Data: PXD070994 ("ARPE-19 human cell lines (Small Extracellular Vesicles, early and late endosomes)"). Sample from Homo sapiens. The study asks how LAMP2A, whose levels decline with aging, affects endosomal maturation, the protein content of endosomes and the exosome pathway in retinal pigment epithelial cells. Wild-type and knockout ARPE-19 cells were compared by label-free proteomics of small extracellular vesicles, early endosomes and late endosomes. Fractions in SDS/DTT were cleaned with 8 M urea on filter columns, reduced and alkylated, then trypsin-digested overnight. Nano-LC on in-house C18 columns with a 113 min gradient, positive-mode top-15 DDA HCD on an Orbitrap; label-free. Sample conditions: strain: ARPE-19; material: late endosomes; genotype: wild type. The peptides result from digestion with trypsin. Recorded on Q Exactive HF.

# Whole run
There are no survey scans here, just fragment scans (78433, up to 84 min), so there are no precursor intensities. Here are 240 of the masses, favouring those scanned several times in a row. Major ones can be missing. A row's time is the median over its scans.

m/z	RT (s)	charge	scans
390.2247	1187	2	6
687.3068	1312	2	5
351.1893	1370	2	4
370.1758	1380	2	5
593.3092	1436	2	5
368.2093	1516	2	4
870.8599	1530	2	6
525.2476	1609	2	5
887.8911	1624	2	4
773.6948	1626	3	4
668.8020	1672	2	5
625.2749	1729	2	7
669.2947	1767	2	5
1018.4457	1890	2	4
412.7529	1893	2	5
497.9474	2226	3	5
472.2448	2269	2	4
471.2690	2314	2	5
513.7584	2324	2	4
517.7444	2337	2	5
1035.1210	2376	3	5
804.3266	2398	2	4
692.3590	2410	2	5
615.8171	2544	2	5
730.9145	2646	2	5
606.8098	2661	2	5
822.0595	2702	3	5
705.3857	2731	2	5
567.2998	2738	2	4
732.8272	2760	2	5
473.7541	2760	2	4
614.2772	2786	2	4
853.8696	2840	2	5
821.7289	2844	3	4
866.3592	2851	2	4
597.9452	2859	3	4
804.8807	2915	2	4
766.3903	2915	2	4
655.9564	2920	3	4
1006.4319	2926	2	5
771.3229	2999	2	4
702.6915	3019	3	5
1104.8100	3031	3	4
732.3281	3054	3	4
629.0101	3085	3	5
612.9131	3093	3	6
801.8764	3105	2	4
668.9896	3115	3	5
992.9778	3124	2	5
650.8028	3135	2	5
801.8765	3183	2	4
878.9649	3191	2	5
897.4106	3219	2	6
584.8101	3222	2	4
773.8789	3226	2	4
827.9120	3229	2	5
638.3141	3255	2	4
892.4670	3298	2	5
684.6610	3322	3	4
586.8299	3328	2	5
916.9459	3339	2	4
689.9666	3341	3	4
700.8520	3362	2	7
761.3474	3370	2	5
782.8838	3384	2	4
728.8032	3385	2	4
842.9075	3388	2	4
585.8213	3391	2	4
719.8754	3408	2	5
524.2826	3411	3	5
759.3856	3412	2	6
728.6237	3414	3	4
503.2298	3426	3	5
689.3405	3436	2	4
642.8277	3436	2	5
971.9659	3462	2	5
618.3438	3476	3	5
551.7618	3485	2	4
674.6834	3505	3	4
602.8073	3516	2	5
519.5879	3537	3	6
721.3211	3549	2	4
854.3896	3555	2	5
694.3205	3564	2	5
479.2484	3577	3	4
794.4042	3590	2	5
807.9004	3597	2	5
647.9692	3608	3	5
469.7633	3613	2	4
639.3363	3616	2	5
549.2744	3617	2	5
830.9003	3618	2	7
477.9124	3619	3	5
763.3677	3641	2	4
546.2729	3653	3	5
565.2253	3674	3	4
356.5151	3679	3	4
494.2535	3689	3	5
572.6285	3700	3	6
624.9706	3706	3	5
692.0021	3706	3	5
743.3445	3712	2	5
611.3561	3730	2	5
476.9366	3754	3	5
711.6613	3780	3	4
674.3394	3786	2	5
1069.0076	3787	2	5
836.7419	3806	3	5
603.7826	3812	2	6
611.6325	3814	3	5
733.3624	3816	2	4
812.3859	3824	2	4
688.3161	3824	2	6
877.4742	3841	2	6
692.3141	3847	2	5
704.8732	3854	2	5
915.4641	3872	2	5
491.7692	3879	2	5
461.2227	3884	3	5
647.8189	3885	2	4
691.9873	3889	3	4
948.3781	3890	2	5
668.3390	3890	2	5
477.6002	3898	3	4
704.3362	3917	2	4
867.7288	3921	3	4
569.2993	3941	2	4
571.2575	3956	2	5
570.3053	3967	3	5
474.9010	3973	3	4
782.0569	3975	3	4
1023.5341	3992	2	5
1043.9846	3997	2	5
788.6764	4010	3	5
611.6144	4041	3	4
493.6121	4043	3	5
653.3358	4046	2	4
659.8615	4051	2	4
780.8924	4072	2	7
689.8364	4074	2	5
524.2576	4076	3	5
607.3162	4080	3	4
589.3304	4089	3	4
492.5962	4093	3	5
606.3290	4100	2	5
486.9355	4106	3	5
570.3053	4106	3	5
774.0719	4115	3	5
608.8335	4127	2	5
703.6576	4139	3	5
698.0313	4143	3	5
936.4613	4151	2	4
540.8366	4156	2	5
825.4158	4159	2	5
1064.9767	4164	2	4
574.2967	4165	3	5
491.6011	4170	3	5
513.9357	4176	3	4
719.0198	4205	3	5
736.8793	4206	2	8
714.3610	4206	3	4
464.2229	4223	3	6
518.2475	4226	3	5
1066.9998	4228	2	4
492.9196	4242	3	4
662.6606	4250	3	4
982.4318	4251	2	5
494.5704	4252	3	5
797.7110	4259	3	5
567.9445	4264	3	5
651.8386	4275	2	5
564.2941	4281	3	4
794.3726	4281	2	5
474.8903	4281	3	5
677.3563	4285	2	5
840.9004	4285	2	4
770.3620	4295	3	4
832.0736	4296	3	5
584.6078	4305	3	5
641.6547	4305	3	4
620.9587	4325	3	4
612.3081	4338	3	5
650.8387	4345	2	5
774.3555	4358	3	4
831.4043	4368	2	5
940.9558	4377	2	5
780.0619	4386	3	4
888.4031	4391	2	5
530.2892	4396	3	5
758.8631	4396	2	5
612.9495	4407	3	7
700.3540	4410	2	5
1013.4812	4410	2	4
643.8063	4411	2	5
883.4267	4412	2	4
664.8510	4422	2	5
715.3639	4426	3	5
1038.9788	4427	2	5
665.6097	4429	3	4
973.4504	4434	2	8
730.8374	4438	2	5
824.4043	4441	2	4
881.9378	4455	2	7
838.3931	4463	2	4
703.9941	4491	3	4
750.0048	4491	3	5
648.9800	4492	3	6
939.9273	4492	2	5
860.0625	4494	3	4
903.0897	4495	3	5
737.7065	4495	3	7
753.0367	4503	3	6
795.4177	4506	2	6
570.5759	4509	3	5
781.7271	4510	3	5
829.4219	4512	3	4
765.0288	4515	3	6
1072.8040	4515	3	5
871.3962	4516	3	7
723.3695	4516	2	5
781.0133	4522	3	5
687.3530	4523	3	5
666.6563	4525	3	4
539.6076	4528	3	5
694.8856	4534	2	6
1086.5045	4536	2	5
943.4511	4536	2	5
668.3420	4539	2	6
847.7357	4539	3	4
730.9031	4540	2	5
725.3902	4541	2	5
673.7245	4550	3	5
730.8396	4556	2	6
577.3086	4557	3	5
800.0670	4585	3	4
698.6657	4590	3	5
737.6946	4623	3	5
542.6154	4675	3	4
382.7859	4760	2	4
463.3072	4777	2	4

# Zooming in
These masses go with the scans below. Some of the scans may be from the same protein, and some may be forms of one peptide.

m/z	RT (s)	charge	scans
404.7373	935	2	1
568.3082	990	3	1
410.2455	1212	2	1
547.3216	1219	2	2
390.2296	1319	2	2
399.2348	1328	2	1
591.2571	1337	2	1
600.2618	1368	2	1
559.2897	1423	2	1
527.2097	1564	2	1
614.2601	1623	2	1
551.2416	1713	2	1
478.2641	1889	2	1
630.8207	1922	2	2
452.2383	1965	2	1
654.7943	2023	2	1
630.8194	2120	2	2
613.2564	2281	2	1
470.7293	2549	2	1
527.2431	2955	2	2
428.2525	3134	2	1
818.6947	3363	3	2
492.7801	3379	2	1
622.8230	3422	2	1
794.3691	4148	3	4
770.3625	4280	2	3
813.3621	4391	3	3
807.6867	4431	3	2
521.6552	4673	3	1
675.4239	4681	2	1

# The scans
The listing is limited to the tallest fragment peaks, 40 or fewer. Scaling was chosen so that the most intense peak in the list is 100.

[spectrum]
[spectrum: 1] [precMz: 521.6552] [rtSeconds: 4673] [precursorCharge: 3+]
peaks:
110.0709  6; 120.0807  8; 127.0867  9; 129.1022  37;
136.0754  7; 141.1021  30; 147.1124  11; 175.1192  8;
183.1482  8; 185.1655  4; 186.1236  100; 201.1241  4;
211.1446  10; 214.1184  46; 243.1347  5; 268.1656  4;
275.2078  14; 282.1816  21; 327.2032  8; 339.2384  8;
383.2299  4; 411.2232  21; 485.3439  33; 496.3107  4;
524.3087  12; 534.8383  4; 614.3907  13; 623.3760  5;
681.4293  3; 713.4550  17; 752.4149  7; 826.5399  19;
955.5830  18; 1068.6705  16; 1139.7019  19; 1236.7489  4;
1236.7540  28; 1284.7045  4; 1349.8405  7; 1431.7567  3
Leading candidate: NVIPALELVEPIKK
Confidence: near certain, 99%
Protein: Prosaposin (PSAP, P07602)
Labelled peaks: 129.1022 is y1-H2O; 147.1124 is y1; 183.1482 is int(IP-CO); 186.1236 is a2; 211.1446 is int(IP); 214.1184 is b2; 243.1347 is int(LE); 275.2078 is y2; 282.1816 is int(IPA); 327.2032 is b3; 339.2384 is int(PIK); 411.2232 is int(PALE); 485.3439 is y4; 524.3087 is int(PALEL); 534.8383 is y9^2; 614.3907 is y5; 623.3760 is int(PALELV); 713.4550 is y6; 826.5399 is y7; 955.5830 is y8; 1068.6705 is y9; 1139.7019 is y10; 1236.7540 is y11; 1349.8405 is y12

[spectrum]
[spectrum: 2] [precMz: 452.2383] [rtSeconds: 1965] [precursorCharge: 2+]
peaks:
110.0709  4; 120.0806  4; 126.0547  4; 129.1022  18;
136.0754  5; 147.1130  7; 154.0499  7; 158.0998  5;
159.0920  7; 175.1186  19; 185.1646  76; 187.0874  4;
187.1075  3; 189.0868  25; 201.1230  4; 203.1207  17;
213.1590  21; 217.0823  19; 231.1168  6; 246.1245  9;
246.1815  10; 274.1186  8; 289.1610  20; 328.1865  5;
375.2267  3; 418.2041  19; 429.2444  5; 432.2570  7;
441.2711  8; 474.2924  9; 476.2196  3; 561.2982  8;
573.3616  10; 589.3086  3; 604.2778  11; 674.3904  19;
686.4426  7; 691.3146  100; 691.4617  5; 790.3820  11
Leading candidate: LVSWEGGR
Confidence: near certain, 99%
Protein: Ribitol 5-phosphate transferase FKRP (FKRP, Q9H9S5)
Labelled peaks: 159.0920 is Imm-W; 175.1186 is y1; 185.1646 is a2; 187.1075 is int(VS); 213.1590 is b2; 246.1245 is int(SW-CO); 274.1186 is int(SW); 289.1610 is y3; 418.2041 is y4; 604.2778 is y5; 691.3146 is y6; 790.3820 is y7

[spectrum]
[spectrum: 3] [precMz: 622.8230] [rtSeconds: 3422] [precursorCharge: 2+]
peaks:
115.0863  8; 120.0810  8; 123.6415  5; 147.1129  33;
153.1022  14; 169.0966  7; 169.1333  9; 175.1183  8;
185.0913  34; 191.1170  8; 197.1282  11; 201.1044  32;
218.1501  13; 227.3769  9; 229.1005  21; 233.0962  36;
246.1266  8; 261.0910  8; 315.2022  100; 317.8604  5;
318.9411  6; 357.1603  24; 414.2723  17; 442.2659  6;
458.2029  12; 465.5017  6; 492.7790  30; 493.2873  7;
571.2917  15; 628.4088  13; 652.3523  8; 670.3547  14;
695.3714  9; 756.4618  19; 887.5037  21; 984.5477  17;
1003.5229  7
Leading candidate: EMPMQTLVPAK
Confidence: near certain, 99%
Protein: Prosaposin (PSAP, P07602)
Labelled peaks: 147.1129 is y1; 169.0966 is int(PA); 169.1333 is int(VP-CO); 197.1282 is int(VP); 201.1044 is int(MP-CO); 218.1501 is y2; 229.1005 is int(MP); 233.0962 is a2; 261.0910 is b2; 315.2022 is y3; 357.1603 is int(PMQ); 414.2723 is y4; 442.2659 is int(QTLV); 492.7790 is y9^2; 571.2917 is int(PMQTL); 628.4088 is y6; 756.4618 is y7; 887.5037 is y8; 984.5477 is y9

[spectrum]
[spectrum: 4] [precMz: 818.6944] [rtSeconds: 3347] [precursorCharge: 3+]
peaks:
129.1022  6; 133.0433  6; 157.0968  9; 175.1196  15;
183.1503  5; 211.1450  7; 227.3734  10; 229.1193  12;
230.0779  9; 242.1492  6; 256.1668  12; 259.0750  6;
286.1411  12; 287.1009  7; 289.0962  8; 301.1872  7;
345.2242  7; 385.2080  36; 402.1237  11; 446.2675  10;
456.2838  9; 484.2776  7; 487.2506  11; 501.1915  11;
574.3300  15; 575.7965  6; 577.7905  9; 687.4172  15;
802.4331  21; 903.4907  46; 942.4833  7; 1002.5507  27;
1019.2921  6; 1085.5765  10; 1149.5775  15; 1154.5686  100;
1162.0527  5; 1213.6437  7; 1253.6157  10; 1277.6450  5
Leading candidate: DNGDVC(+57.02)QDC(+57.02)IQM(+15.99)VTDIQTAVR
Confidence: near certain, 99%
Protein: Prosaposin (PSAP, P07602)
Labelled peaks: 133.0433 is Imm-C(cam); 175.1196 is y1; 230.0779 is b2; 287.1009 is b3; 345.2242 is y3; 402.1237 is b4; 446.2675 is y4; 501.1915 is b5; 574.3300 is y5; 687.4172 is y6; 802.4331 is y7; 903.4907 is y8; 1002.5507 is y9; 1149.5775 is y10; 1213.6437 is y11-CH4SO; 1277.6450 is y11

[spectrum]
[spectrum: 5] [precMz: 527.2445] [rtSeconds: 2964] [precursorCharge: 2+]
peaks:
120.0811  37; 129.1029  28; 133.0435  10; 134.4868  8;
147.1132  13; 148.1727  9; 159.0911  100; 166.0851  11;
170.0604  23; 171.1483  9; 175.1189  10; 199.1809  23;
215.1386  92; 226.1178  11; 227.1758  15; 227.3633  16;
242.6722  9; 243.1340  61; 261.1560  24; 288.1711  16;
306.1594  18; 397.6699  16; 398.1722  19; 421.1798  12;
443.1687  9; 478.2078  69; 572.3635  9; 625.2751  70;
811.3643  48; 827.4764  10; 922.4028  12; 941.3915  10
Leading candidate: LEWFGC(+57.02)NK
Confidence: near certain, 99%
Protein: Ribitol 5-phosphate transferase FKRP (FKRP, Q9H9S5)
Labelled peaks: 120.0811 is Imm-F; 129.1029 is y1-H2O; 133.0435 is Imm-C(cam); 147.1132 is y1; 159.0911 is Imm-W; 215.1386 is a2; 243.1340 is b2; 261.1560 is y2; 397.6699 is y6-NH3^2; 421.1798 is y3; 478.2078 is y4; 625.2751 is y5; 811.3643 is y6

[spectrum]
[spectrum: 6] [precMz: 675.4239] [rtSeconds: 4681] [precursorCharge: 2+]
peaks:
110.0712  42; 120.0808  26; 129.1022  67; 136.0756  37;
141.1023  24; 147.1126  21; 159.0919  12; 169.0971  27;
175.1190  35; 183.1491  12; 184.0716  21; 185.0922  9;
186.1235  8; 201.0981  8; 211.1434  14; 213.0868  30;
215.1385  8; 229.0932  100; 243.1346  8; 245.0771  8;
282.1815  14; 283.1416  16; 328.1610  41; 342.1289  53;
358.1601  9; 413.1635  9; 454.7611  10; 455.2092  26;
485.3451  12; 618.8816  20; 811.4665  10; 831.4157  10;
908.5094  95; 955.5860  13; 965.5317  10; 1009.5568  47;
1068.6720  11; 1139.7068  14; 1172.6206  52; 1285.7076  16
Relative to scan 1, this peptide measures about 213.11 Da lighter. Recurring here: scan 1's y1, y4, y8, y9 and y10.
Leading candidate: IPALELVEPIKK
Confidence: very likely, 90%
Protein: Prosaposin (PSAP, P07602)
Labelled peaks: 129.1022 is y1-H2O; 147.1126 is y1; 183.1491 is a2; 211.1434 is b2; 282.1815 is b3; 485.3451 is y4; 618.8816 is y11^2; 955.5860 is y8; 1068.6720 is y9; 1139.7068 is y10

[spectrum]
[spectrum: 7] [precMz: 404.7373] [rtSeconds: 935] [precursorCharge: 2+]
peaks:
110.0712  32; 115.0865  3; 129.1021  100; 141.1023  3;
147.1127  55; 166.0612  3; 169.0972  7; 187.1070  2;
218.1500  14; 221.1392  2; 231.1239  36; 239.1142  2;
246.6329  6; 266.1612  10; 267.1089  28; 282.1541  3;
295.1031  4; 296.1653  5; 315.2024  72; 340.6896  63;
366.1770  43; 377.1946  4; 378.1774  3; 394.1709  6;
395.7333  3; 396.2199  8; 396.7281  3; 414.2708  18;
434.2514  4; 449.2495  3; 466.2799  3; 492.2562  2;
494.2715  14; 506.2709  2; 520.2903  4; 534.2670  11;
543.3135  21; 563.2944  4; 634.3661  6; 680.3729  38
Leading candidate: KHEVPAK
Confidence: near certain, 99%
Protein: Prosaposin (PSAP, P07602)
Labelled peaks: 110.0712 is Imm-H; 129.1021 is y1-H2O; 141.1023 is int(PA-CO); 147.1127 is y1; 169.0972 is int(PA); 218.1500 is y2; 239.1142 is int(HE-CO); 266.1612 is b2; 267.1089 is int(HE); 296.1653 is b5^2; 315.2024 is y3; 340.6896 is y6^2; 366.1770 is int(HEV); 377.1946 is b3-H2O; 378.1774 is b3-NH3; 395.7333 is p-H2O^2; 396.2199 is p-NH3^2; 414.2708 is y4; 466.2799 is a4; 494.2715 is b4; 543.3135 is y5; 680.3729 is y6

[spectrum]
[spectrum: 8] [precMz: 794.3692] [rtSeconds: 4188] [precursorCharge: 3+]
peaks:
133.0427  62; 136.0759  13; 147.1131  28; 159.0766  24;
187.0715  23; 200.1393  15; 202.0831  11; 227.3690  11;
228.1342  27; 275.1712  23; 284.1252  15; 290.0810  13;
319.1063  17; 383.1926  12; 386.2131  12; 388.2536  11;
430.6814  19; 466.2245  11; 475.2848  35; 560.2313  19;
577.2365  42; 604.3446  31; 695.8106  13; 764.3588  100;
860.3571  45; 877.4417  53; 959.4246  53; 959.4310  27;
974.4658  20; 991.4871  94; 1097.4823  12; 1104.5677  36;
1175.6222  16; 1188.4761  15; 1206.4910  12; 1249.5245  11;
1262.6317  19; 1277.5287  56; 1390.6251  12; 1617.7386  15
Leading candidate: GEM(+15.99)SRPGEVC(+57.02)SALNLC(+57.02)ESLQK
Confidence: near certain, 99%
Protein: Prosaposin (PSAP, P07602)
Labelled peaks: 133.0427 is Imm-C(cam); 147.1131 is y1; 159.0766 is a2; 187.0715 is b2; 200.1393 is int(LN-CO); 228.1342 is int(LN); 275.1712 is y2; 284.1252 is int(PGE); 290.0810 is int(C(+57.02)E); 319.1063 is int(C(+57.02)SA); 383.1926 is int(PGEV); 388.2536 is y3; 430.6814 is b8^2; 475.2848 is y4; 560.2313 is b10^2; 577.2365 is b5; 695.8106 is b13^2; 764.3588 is y6; 860.3571 is b8; 877.4417 is y7; 959.4246 is b9; 974.4658 is y8-NH3; 991.4871 is y8; 1104.5677 is y9; 1175.6222 is y10; 1188.4761 is b11-H2O; 1206.4910 is b11; 1249.5245 is a12; 1262.6317 is y11; 1277.5287 is b12; 1390.6251 is b13; 1617.7386 is b15

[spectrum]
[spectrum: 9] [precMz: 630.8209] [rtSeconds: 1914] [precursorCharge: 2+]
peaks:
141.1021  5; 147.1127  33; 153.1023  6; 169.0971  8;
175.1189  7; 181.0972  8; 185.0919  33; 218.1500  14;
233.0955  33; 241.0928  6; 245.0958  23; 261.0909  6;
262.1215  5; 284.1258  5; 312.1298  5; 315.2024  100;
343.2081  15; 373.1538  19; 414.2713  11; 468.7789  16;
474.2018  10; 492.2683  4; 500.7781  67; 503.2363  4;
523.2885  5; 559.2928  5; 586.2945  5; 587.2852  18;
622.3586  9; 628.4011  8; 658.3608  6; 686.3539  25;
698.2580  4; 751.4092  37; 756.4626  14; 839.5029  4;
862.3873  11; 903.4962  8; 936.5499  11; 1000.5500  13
Relative to scan 3, this peptide measures about 16.00 Da heavier. Recurring here: that scan's b2, y1, y2, y3, y4, y6 and y7. Moved by the same mass, divided by the ion's charge: scan 3's y8 to 903.4962, y9 to 1000.5500, y9^2 to 500.7781.
Leading candidate: EMPM(+15.99)QTLVPAK
Confidence: near certain, 99%
Protein: Prosaposin (PSAP, P07602)
Labelled peaks: 141.1021 is int(PA-CO); 147.1127 is y1; 169.0971 is int(PA); 218.1500 is y2; 233.0955 is a2; 245.0958 is int(PM(+15.99)); 261.0909 is b2; 315.2024 is y3; 373.1538 is int(PM(+15.99)Q); 414.2713 is y4; 468.7789 is y9-CH4SO^2; 474.2018 is int(PM(+15.99)QT); 492.2683 is y9-NH3^2; 500.7781 is y9^2; 587.2852 is int(PM(+15.99)QTL); 628.4011 is y6; 686.3539 is int(PM(+15.99)QTLV); 756.4626 is y7; 839.5029 is y8-CH4SO; 903.4962 is y8; 936.5499 is y9-CH4SO; 1000.5500 is y9

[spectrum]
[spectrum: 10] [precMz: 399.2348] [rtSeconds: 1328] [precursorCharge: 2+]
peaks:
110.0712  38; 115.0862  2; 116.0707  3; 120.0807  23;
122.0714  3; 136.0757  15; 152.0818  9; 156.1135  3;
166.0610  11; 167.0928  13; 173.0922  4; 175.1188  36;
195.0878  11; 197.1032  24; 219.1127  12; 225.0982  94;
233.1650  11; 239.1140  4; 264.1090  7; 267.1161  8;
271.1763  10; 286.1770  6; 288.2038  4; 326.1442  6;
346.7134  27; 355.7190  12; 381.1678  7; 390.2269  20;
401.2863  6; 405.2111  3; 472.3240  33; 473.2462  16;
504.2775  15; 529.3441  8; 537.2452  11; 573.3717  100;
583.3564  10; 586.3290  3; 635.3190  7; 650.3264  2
Leading candidate: SHTALLR
Confidence: near certain, 99%
Protein: Lysosome-associated membrane glycoprotein 2 (LAMP2, P13473)
Labelled peaks: 110.0712 is Imm-H; 173.0922 is int(TA); 175.1188 is y1; 197.1032 is a2; 225.0982 is b2; 239.1140 is int(HT); 271.1763 is y2-NH3; 286.1770 is int(TAL); 288.2038 is y2; 326.1442 is b3; 346.7134 is y6-H2O^2; 355.7190 is y6^2; 390.2269 is p-H2O^2; 401.2863 is y3; 472.3240 is y4; 573.3717 is y5

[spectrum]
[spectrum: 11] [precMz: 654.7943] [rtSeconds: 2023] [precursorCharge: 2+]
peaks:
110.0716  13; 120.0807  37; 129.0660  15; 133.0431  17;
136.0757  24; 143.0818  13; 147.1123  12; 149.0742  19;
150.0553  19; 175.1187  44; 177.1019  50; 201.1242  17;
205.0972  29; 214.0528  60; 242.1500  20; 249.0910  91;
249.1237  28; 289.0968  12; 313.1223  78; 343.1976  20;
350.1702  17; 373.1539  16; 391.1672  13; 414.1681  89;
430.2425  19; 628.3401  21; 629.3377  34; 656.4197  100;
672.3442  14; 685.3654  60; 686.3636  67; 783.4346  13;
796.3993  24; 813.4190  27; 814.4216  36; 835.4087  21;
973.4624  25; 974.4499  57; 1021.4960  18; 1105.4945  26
Leading candidate: GFMC(+57.02)QGPEQVR
Confidence: near certain, 99%
Protein: Leucine-rich repeat transmembrane protein FLRT2 (FLRT2, O43155)
Labelled peaks: 120.0807 is Imm-F; 133.0431 is Imm-C(cam); 175.1187 is y1; 177.1019 is a2; 205.0972 is b2; 628.3401 is y5; 685.3654 is y6; 796.3993 is y7-NH3; 813.4190 is y7

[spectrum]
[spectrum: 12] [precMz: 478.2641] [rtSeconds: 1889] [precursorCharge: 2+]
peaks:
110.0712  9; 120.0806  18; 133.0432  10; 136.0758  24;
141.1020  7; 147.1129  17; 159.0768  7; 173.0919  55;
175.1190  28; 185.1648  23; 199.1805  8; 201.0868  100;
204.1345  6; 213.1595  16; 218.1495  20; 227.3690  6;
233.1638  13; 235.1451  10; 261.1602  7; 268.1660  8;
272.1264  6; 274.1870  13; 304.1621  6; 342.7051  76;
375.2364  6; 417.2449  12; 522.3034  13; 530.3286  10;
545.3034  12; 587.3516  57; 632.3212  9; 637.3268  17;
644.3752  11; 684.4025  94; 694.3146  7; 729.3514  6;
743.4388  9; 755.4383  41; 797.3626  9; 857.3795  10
Leading candidate: AEAPGLLER
Confidence: near certain, 99%
Protein: Ribitol 5-phosphate transferase FKRP (FKRP, Q9H9S5)
Labelled peaks: 173.0919 is a2; 175.1190 is y1; 201.0868 is b2; 268.1660 is int(PGL); 272.1264 is b3; 304.1621 is y2; 342.7051 is y6^2; 417.2449 is y3; 530.3286 is y4; 587.3516 is y5; 684.4025 is y6; 755.4383 is y7
Probably co-isolated: ASC(+57.02)DFSIR, 2+, precursor 478.22. Ions: 159.0768 is b2; 375.2364 is y3; 522.3034 is y4; 637.3268 is y5; 797.3626 is y6

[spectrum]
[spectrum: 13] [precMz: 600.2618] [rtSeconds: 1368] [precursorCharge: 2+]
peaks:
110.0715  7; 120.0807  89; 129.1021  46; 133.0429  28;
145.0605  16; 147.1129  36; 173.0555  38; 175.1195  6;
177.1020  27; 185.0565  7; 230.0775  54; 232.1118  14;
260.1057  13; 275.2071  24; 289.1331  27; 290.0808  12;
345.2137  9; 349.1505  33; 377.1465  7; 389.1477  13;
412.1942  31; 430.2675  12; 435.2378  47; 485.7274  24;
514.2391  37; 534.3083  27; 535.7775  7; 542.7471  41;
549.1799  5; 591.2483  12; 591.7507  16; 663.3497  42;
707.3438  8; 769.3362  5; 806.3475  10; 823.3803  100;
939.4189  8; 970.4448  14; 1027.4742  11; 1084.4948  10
Leading candidate: DGGFC(+57.02)EVC(+57.02)KK
Confidence: near certain, 99%
Protein: Prosaposin (PSAP, P07602)
Labelled peaks: 120.0807 is Imm-F; 129.1021 is y1-H2O; 133.0429 is Imm-C(cam); 145.0605 is a2; 147.1129 is y1; 173.0555 is b2; 230.0775 is b3; 232.1118 is int(VC(+57.02)-CO); 260.1057 is int(VC(+57.02)); 275.2071 is y2; 289.1331 is int(C(+57.02)K); 290.0808 is int(C(+57.02)E); 349.1505 is a4; 377.1465 is b4; 389.1477 is int(C(+57.02)EV); 412.1942 is y6^2; 435.2378 is y3; 485.7274 is y7^2; 514.2391 is y8^2; 534.3083 is y4; 542.7471 is y9^2; 549.1799 is int(C(+57.02)EVC(+57.02)); 591.7507 is p-NH3^2; 663.3497 is y5; 806.3475 is y6-NH3; 823.3803 is y6; 970.4448 is y7; 1027.4742 is y8; 1084.4948 is y9

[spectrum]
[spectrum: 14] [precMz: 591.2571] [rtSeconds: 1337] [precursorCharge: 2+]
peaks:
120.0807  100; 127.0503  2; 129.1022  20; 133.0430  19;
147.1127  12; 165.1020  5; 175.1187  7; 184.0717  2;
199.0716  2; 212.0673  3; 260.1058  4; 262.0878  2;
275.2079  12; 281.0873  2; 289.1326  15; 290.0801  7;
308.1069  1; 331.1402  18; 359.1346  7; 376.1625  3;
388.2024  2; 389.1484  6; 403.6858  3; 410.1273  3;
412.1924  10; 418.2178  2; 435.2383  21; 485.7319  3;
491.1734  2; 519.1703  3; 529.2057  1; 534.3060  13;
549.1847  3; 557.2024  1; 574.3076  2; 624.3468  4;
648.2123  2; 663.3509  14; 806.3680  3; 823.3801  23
Compared with scan 13, the neutral mass is about 18.01 Da lighter. Shared peaks include scan 13's y1, y2, y3, y4, y5, y6, y6^2 and y7^2. Moved by the same mass: scan 13's b3 to 212.0673, b4 to 359.1346.
Leading candidate: D(-18.01)GGFC(+57.02)EVC(+57.02)KK
Confidence: very likely, 85%
Protein: Prosaposin (PSAP, P07602)
Labelled peaks: 120.0807 is Imm-F; 127.0503 is a2; 129.1022 is y1-H2O; 133.0430 is Imm-C(cam); 147.1127 is y1; 184.0717 is a3; 212.0673 is b3; 260.1058 is int(VC(+57.02)); 262.0878 is int(C(+57.02)E-CO); 275.2079 is y2; 289.1326 is int(C(+57.02)K); 290.0801 is int(C(+57.02)E); 308.1069 is int(FC(+57.02)); 331.1402 is a4; 359.1346 is b4; 388.2024 is int(VC(+57.02)K); 389.1484 is int(C(+57.02)EV); 403.6858 is y6-NH3^2; 412.1924 is y6^2; 418.2178 is y3-NH3; 435.2383 is y3; 485.7319 is y7^2; 491.1734 is a5; 519.1703 is b5; 534.3060 is y4; 648.2123 is b6; 663.3509 is y5; 823.3801 is y6

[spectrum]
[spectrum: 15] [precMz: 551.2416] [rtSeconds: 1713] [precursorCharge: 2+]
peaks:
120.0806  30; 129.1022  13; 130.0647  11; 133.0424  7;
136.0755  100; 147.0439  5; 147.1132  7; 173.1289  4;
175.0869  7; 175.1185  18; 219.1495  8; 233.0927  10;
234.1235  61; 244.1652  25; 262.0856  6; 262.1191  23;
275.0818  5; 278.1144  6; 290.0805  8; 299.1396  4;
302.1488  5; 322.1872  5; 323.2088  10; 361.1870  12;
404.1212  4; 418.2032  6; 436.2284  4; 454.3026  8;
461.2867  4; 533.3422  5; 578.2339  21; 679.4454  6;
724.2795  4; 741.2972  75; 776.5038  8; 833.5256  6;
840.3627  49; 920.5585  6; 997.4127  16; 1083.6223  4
Leading candidate: NFVYC(+57.02)NER
Confidence: near certain, 99%
Protein: Leucine-rich repeat transmembrane protein FLRT2 (FLRT2, O43155)
Labelled peaks: 120.0806 is Imm-F; 133.0424 is Imm-C(cam); 136.0755 is Imm-Y; 175.1185 is y1; 234.1235 is a2; 262.1191 is b2; 275.0818 is int(C(+57.02)N); 361.1870 is b3; 404.1212 is int(C(+57.02)NE); 418.2032 is y3; 578.2339 is y4; 741.2972 is y5; 840.3627 is y6
Probably co-isolated: YNC(+57.02)EYSGPPKPLPK, 3+, precursor 550.60. Ions: 147.1132 is y1; 244.1652 is y2; 278.1144 is b2; 454.3026 is y4; 679.4454 is y6; 776.5038 is y7; 833.5256 is y8; 920.5585 is y9; 1083.6223 is y10

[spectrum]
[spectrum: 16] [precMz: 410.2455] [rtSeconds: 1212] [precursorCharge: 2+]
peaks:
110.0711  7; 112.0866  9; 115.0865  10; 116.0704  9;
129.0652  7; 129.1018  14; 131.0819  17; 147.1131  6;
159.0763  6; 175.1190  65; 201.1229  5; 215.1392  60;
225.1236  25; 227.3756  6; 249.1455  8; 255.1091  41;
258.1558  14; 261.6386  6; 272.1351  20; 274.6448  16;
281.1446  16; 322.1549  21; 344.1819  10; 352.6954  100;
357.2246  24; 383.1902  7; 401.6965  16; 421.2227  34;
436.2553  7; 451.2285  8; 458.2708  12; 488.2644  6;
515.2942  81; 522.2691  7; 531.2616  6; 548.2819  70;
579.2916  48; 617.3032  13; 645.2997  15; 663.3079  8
Leading candidate: none found

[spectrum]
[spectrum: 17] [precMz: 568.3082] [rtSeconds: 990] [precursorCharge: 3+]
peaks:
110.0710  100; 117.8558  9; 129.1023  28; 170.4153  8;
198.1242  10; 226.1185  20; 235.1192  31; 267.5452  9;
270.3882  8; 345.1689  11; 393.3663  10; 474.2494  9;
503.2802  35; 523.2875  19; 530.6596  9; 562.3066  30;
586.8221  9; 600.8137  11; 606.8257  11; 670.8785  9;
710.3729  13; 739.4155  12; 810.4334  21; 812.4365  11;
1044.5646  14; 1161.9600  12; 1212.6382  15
Leading candidate: HPQKPAPHAVHPTGTK
Confidence: near certain, 99%
Protein: Solute carrier family 66 member 2 (SLC66A2, Q8N2U9)
Labelled peaks: 110.0710 is Imm-H; 129.1023 is y1-H2O; 198.1242 is int(PQ-CO); 226.1185 is int(PQ); 235.1192 is b2; 345.1689 is b3-H2O; 474.2494 is y9^2; 503.2802 is y5; 523.2875 is b10-H2O^2; 562.3066 is p-H2O^3; 600.8137 is b11^2; 606.8257 is y12^2; 670.8785 is y13^2; 739.4155 is y7; 810.4334 is y8; 1044.5646 is y10; 1212.6382 is y12

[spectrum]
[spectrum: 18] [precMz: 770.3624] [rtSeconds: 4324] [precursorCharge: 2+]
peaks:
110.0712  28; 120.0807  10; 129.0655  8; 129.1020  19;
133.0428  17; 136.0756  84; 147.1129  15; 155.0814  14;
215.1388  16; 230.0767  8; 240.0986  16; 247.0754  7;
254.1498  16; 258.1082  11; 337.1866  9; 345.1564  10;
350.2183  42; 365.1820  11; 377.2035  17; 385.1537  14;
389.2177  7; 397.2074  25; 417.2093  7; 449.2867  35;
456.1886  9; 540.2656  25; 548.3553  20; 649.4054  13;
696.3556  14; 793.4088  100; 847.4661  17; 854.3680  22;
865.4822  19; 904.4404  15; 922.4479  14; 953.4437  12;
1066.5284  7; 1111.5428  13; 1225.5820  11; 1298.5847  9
Leading candidate: EIC(+57.02)ALVGFC(+57.02)DEVK
Confidence: very likely, 90%
Protein: Prosaposin (PSAP, P07602)
Labelled peaks: 120.0807 is Imm-F; 129.1020 is y1-H2O; 133.0428 is Imm-C(cam); 147.1129 is y1; 215.1388 is a2; 385.1537 is b3-H2O; 456.1886 is b4-H2O; 854.3680 is y7; 953.4437 is y8; 1066.5284 is y9

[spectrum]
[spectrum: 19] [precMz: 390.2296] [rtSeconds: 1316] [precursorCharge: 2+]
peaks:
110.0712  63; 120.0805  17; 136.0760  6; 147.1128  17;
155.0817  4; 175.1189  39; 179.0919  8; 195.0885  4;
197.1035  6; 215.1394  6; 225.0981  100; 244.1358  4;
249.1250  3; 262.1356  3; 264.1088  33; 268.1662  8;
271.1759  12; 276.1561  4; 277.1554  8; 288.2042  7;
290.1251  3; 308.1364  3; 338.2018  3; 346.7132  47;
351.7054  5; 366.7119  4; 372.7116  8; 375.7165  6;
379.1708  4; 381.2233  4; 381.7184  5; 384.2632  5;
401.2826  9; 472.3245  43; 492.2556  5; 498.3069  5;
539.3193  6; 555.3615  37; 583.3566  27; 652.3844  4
Relative to scan 10, the neutral mass is about 18.01 Da lighter. The peaks in common include scan 10's b2, y1, y2, y3 and y4. Moved by the same mass, divided by the ion's charge: scan 10's b3 to 308.1364, y5 to 555.3615, y6^2 to 346.7132.
Leading candidate: SHT(-18.01)ALLR
Confidence: very likely, 90%
Protein: Lysosome-associated membrane glycoprotein 2 (LAMP2, P13473)
Labelled peaks: 110.0712 is Imm-H; 155.0817 is int(T(-18.01)A); 175.1189 is y1; 197.1035 is a2; 225.0981 is b2; 268.1662 is int(T(-18.01)AL); 271.1759 is y2-NH3; 288.2042 is y2; 290.1251 is b3-H2O; 308.1364 is b3; 338.2018 is y6-NH3^2; 346.7132 is y6^2; 379.1708 is b4; 381.2233 is p-H2O^2; 381.7184 is p-NH3^2; 384.2632 is y3-NH3; 401.2826 is y3; 472.3245 is y4; 492.2556 is b5; 555.3615 is y5

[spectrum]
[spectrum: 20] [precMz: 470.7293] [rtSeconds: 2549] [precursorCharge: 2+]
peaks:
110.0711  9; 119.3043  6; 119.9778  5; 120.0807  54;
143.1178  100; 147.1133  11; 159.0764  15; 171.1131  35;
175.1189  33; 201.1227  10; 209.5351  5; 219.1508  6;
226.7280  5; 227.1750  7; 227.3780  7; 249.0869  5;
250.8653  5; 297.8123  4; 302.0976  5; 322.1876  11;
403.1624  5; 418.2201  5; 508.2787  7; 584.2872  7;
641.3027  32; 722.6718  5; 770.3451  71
Leading candidate: AVEGDFFR
Confidence: near certain, 98%
Protein: Ribitol 5-phosphate transferase FKRP (FKRP, Q9H9S5)
Labelled peaks: 120.0807 is Imm-F; 143.1178 is a2; 171.1131 is b2; 175.1189 is y1; 302.0976 is int(EGD); 322.1876 is y2; 584.2872 is y4; 641.3027 is y5; 770.3451 is y6

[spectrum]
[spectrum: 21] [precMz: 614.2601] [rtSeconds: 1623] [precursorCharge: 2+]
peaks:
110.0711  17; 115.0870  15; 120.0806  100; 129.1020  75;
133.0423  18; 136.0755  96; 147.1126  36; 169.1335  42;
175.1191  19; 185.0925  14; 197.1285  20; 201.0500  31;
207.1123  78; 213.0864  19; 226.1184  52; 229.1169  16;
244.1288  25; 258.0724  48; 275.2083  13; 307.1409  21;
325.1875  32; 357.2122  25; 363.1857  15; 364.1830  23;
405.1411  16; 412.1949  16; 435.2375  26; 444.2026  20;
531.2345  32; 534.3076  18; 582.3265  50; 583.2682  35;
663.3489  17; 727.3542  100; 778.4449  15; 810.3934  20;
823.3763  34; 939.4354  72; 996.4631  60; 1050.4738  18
Against scan 13, this peptide measures about 28.00 Da heavier. The peaks in common include scan 13's y1, y2, y3, y4, y5, y6 and y6^2. Moved by the same mass: scan 13's b2 to 201.0500, b3 to 258.0724, b4 to 405.1411.
Leading candidate: (+27.99)-DGGFC(+57.02)EVC(+57.02)KK
Confidence: very likely, 85%
Protein: Prosaposin (PSAP, P07602)
Labelled peaks: 120.0806 is Imm-F; 129.1020 is y1-H2O; 133.0423 is Imm-C(cam); 147.1126 is y1; 201.0500 is b2; 258.0724 is b3; 275.2083 is y2; 405.1411 is b4; 412.1949 is y6^2; 435.2375 is y3; 534.3076 is y4; 663.3489 is y5; 823.3763 is y6

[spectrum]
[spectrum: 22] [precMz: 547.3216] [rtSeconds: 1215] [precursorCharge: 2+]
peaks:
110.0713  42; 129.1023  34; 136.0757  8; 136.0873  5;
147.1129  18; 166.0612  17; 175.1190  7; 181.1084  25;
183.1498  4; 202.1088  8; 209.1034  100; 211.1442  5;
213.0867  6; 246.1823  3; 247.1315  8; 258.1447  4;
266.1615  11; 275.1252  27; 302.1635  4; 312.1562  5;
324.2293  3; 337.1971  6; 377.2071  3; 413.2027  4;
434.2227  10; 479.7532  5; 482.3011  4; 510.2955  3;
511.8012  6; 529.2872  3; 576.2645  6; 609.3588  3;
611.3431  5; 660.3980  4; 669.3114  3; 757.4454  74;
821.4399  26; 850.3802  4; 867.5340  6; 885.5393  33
Leading candidate: AHKPLLGTEK
Confidence: near certain, 99%
Protein: Prosaposin (PSAP, P07602)
Labelled peaks: 110.0713 is Imm-H; 129.1023 is y1-H2O; 147.1129 is y1; 181.1084 is a2; 183.1498 is int(PL-CO); 209.1034 is b2; 211.1442 is int(PL); 258.1447 is y2-H2O; 266.1615 is int(HK); 324.2293 is int(PLL); 337.1971 is b3; 377.2071 is y3; 434.2227 is y4; 482.3011 is int(PLLGT); 511.8012 is y9^2; 611.3431 is int(PLLGTE); 660.3980 is y6; 757.4454 is y7; 867.5340 is y8-H2O; 885.5393 is y8

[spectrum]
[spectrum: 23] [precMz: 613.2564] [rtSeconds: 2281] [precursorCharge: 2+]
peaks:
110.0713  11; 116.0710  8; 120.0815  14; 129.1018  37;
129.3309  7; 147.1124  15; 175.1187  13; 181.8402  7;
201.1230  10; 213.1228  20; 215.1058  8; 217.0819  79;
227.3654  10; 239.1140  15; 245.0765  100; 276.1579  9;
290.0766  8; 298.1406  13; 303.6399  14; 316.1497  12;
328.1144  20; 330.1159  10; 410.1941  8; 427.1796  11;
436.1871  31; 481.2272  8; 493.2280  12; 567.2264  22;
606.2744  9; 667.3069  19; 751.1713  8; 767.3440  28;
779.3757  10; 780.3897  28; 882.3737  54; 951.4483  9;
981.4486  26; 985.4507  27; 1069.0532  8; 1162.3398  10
Leading candidate: DEVDSLMC(+57.02)EK
Confidence: near certain, 99%
Protein: Serine/threonine-protein kinase N2 (PKN2, Q16513)
Labelled peaks: 129.1018 is y1-H2O; 147.1124 is y1; 201.1230 is int(SL); 217.0819 is a2; 245.0765 is b2; 276.1579 is y2; 316.1497 is a3; 436.1871 is y3; 567.2264 is y4; 767.3440 is y6; 882.3737 is y7; 981.4486 is y8

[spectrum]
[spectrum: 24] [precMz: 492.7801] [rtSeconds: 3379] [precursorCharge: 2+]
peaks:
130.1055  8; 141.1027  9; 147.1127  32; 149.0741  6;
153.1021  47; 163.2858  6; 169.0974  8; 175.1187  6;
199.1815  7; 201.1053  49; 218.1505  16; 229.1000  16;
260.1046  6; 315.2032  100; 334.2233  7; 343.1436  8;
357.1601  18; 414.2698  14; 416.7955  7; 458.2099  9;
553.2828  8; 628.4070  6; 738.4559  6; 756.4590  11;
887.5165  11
Relative to scan 3, the neutral mass is about 260.09 Da lighter. Recurring here: scan 3's y1, y2, y3, y4, y6, y7 and y8.
Leading candidate: PMQTLVPAK
Confidence: near certain, 99%
Protein: Prosaposin (PSAP, P07602)
Labelled peaks: 141.1027 is int(PA-CO); 147.1127 is y1; 169.0974 is int(PA); 201.1053 is a2; 218.1505 is y2; 229.1000 is b2; 260.1046 is int(MQ); 315.2032 is y3; 357.1601 is b3; 414.2698 is y4; 458.2099 is b4; 553.2828 is b5-H2O; 628.4070 is y6; 738.4559 is y7-H2O; 756.4590 is y7; 887.5165 is y8

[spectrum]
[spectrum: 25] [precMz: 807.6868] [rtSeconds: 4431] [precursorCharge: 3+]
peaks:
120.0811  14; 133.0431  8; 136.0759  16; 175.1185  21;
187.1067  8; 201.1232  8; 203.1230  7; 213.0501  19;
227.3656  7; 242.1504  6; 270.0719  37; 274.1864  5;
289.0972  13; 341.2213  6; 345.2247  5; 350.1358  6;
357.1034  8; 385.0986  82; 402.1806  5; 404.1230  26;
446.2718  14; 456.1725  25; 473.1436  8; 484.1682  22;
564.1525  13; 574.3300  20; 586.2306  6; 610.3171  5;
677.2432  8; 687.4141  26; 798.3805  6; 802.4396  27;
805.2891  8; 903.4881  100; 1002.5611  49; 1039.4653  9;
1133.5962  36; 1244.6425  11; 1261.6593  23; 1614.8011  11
Relative to scan 4, this peptide measures about 33.02 Da lighter. The peaks in common include scan 4's y1, y3, y4, y5, y6, y7, y8 and y9.
Leading candidate: DN(-17.03)GDVC(+57.02)QDC(+57.02)IQMVTDIQTAVR
Confidence: likely, 75%
Protein: Prosaposin (PSAP, P07602), if the peptide is right
Labelled peaks: 133.0431 is Imm-C(cam); 175.1185 is y1; 201.1232 is int(VT); 213.0501 is b2; 242.1504 is int(IQ); 270.0719 is b3; 274.1864 is y2; 289.0972 is int(C(+57.02)Q); 345.2247 is y3; 357.1034 is a4; 385.0986 is b4; 402.1806 is int(C(+57.02)IQ); 404.1230 is int(C(+57.02)QD); 446.2718 is y4; 456.1725 is a5; 484.1682 is b5; 564.1525 is int(C(+57.02)QDC(+57.02)); 574.3300 is y5; 687.4141 is y6; 802.4396 is y7; 903.4881 is y8; 1002.5611 is y9; 1133.5962 is y10; 1261.6593 is y11

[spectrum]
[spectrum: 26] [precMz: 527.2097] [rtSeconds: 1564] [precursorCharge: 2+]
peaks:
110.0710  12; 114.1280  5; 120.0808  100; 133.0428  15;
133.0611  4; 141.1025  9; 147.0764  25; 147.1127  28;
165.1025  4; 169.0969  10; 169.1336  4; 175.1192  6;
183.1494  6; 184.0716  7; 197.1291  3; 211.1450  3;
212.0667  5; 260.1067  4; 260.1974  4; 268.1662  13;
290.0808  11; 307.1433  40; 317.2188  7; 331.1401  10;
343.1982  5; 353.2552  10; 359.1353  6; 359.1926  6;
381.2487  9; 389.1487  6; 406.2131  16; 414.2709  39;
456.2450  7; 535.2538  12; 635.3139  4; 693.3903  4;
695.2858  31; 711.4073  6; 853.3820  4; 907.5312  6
Compared with scan 14, the neutral mass is about 128.09 Da lighter. The peaks in common include that scan's b3, b4 and y1. Shifted by that mass: scan 14's y3 to 307.1433 (y2 here), y4 to 406.2131 (y3 here), y5 to 535.2538 (y4 here), y6 to 695.2858 (y5 here).
Leading candidate: D(-18.01)GGFC(+57.02)EVC(+57.02)K
Confidence: very likely, 85%
Protein: Prosaposin (PSAP, P07602)
Labelled peaks: 120.0808 is Imm-F; 133.0428 is Imm-C(cam); 147.1127 is y1; 184.0716 is a3; 212.0667 is b3; 260.1067 is int(VC(+57.02)); 290.0808 is int(C(+57.02)E); 307.1433 is y2; 331.1401 is a4; 359.1353 is b4; 389.1487 is int(C(+57.02)EV); 406.2131 is y3; 535.2538 is y4; 695.2858 is y5

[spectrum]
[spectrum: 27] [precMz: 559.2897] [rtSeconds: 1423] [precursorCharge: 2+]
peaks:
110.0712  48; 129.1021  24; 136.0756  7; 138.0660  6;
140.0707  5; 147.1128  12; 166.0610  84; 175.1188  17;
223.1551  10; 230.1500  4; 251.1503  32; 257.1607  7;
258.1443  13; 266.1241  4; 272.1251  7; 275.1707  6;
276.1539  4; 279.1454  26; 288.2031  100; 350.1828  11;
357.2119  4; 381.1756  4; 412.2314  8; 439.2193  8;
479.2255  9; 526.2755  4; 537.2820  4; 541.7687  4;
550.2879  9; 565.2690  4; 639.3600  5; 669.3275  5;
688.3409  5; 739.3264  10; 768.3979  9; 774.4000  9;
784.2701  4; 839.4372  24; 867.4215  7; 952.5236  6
Leading candidate: (+27.99)-HLAELNHQK
Confidence: very likely, 90%
Protein: Prosaposin (PSAP, P07602)
Labelled peaks: 110.0712 is Imm-H; 129.1021 is y1-H2O; 138.0660 is a1; 147.1128 is y1; 166.0610 is b1; 251.1503 is a2; 257.1607 is y2-H2O; 258.1443 is y2-NH3; 266.1241 is int(HQ); 275.1707 is y2; 279.1454 is b2; 350.1828 is b3; 412.2314 is y3; 479.2255 is b4; 526.2755 is y4; 550.2879 is p-H2O^2; 639.3600 is y5; 688.3409 is b6-H2O; 768.3979 is y6; 839.4372 is y7; 952.5236 is y8

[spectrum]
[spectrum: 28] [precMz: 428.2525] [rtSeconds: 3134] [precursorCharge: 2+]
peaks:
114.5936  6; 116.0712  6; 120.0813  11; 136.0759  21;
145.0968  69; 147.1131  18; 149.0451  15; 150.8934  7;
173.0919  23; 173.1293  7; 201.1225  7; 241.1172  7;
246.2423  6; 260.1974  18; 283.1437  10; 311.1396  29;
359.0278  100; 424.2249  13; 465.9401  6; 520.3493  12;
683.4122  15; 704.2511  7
Leading candidate: TAYFLLK
Confidence: near certain, 98%
Protein: Solute carrier family 66 member 2 (SLC66A2, Q8N2U9)
Labelled peaks: 120.0813 is Imm-F; 136.0759 is Imm-Y; 145.0968 is a2; 147.1131 is y1; 173.0919 is b2; 260.1974 is y2; 283.1437 is int(YF-CO); 311.1396 is int(YF); 424.2249 is int(YFL); 520.3493 is y4; 683.4122 is y5

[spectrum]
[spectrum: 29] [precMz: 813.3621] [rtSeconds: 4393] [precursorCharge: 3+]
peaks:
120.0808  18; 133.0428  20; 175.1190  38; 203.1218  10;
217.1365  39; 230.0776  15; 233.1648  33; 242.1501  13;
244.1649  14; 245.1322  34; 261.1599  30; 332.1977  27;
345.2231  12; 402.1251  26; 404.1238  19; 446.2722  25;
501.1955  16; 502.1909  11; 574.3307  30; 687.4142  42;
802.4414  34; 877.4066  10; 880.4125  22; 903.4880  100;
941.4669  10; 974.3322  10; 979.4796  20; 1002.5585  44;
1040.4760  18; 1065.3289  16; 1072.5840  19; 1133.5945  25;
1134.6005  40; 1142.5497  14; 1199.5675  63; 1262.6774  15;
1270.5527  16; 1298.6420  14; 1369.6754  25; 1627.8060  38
Relative to scan 4, the neutral mass is about 16.00 Da lighter. Recurring here: that scan's y1, y3, y4, y5, y6, y7, y8 and y9. Shifted by that mass: scan 4's y10 to 1133.5945.
Leading candidate: DNGDVC(+57.02)QDC(+57.02)IQMVTDIQTAVR
Confidence: near certain, 99%
Protein: Prosaposin (PSAP, P07602)
Labelled peaks: 133.0428 is Imm-C(cam); 175.1190 is y1; 230.0776 is b2; 242.1501 is int(IQ); 345.2231 is y3; 402.1251 is b4; 404.1238 is int(C(+57.02)QD); 446.2722 is y4; 501.1955 is b5; 574.3307 is y5; 687.4142 is y6; 802.4414 is y7; 903.4880 is y8; 1002.5585 is y9; 1133.5945 is y10

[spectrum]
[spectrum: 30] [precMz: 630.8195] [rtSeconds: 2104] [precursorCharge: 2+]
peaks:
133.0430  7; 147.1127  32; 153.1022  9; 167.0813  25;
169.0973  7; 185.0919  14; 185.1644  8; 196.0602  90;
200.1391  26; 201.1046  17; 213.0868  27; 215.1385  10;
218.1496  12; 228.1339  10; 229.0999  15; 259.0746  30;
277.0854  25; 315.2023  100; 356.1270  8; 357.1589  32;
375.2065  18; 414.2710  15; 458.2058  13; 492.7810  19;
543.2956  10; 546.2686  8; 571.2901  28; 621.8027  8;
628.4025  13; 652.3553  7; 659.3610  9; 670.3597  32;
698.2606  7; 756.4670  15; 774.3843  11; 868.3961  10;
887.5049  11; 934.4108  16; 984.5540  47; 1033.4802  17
Same precursor as scan 9, but 3 min later. A modification may sit on another residue here, which would move the fragments between the two sites. Recurring here: that scan's y1, y2, y3, y4, y6 and y7.
Leading candidate: EM(+15.99)PMQTLVPAK
Confidence: near certain, 99%
Protein: Prosaposin (PSAP, P07602)
Labelled peaks: 147.1127 is y1; 169.0973 is int(PA); 200.1391 is y2-H2O; 201.1046 is int(PM-CO); 213.0868 is b2-CH4SO; 215.1385 is int(TL); 218.1496 is y2; 229.0999 is int(PM); 259.0746 is b2-H2O; 277.0854 is b2; 315.2023 is y3; 356.1270 is b3-H2O; 357.1589 is int(PMQ); 414.2710 is y4; 458.2058 is int(PMQT); 492.7810 is y9^2; 571.2901 is int(PMQTL); 628.4025 is y6; 670.3597 is int(PMQTLV); 756.4670 is y7; 887.5049 is y8; 984.5540 is y9
Probably co-isolated: QVVC(+57.02)DLGNPMK, 2+, precursor 630.81. Ions: 228.1339 is b2; 375.2065 is y3; 546.2686 is y5; 774.3843 is y7; 934.4108 is y8; 1033.4802 is y9

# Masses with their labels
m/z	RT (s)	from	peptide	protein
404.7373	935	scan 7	KHEVPAK	PSAP
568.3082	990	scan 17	HPQKPAPHAVHPTGTK	SLC66A2
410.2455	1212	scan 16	unknown	-
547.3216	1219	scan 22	AHKPLLGTEK	PSAP
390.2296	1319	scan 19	SHT(-18.01)ALLR	LAMP2
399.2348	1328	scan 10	SHTALLR	LAMP2
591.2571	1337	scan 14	D(-18.01)GGFC(+57.02)EVC(+57.02)KK	PSAP
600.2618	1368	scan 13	DGGFC(+57.02)EVC(+57.02)KK	PSAP
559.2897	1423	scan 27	(+27.99)-HLAELNHQK	PSAP
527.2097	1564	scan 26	D(-18.01)GGFC(+57.02)EVC(+57.02)K	PSAP
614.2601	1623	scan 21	(+27.99)-DGGFC(+57.02)EVC(+57.02)KK	PSAP
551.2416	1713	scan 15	NFVYC(+57.02)NER	FLRT2
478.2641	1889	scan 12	AEAPGLLER	FKRP
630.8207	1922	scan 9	EMPM(+15.99)QTLVPAK	PSAP
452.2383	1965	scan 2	LVSWEGGR	FKRP
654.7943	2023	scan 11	GFMC(+57.02)QGPEQVR	FLRT2
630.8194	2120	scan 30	EM(+15.99)PMQTLVPAK	PSAP
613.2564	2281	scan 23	DEVDSLMC(+57.02)EK	PKN2
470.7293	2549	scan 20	AVEGDFFR	FKRP
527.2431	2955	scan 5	LEWFGC(+57.02)NK	FKRP
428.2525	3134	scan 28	TAYFLLK	SLC66A2
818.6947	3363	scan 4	DNGDVC(+57.02)QDC(+57.02)IQM(+15.99)VTDIQTAVR	PSAP
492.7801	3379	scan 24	PMQTLVPAK	PSAP
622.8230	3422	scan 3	EMPMQTLVPAK	PSAP
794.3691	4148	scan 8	GEM(+15.99)SRPGEVC(+57.02)SALNLC(+57.02)ESLQK	PSAP
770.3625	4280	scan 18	EIC(+57.02)ALVGFC(+57.02)DEVK	PSAP
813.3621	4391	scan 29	DNGDVC(+57.02)QDC(+57.02)IQMVTDIQTAVR	PSAP
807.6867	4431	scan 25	DN(-17.03)GDVC(+57.02)QDC(+57.02)IQMVTDIQTAVR (uncertain)	PSAP, if the peptide is right
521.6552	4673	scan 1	NVIPALELVEPIKK	PSAP
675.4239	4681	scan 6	IPALELVEPIKK	PSAP

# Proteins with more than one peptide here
- Scans 1, 3, 4, 6, 7, 8, 9, 13, 14, 18, 21, 22, 24, 26, 27, 29 and 30: 12 peptides of Prosaposin (PSAP, P07602). These scans cover residues 123-152, 193-213, 263-286, 291-310, 405-414 and 485-494 of its 524 residues. Scan 25 may belong here too.
- Scans 2, 5, 12 and 20: 4 peptides of Ribitol 5-phosphate transferase FKRP (FKRP, Q9H9S5). These scans cover residues 135-143, 276-291 and 397-404 of its 495 residues.
- Scans 11 and 15: 2 peptides of Leucine-rich repeat transmembrane protein FLRT2 (FLRT2, O43155). These scans cover residues 45-52 and 336-346 of its 660 residues.
- Scans 17 and 28: 2 peptides of Solute carrier family 66 member 2 (SLC66A2, Q8N2U9). These scans cover residues 218-224 and 254-269 of its 271 residues.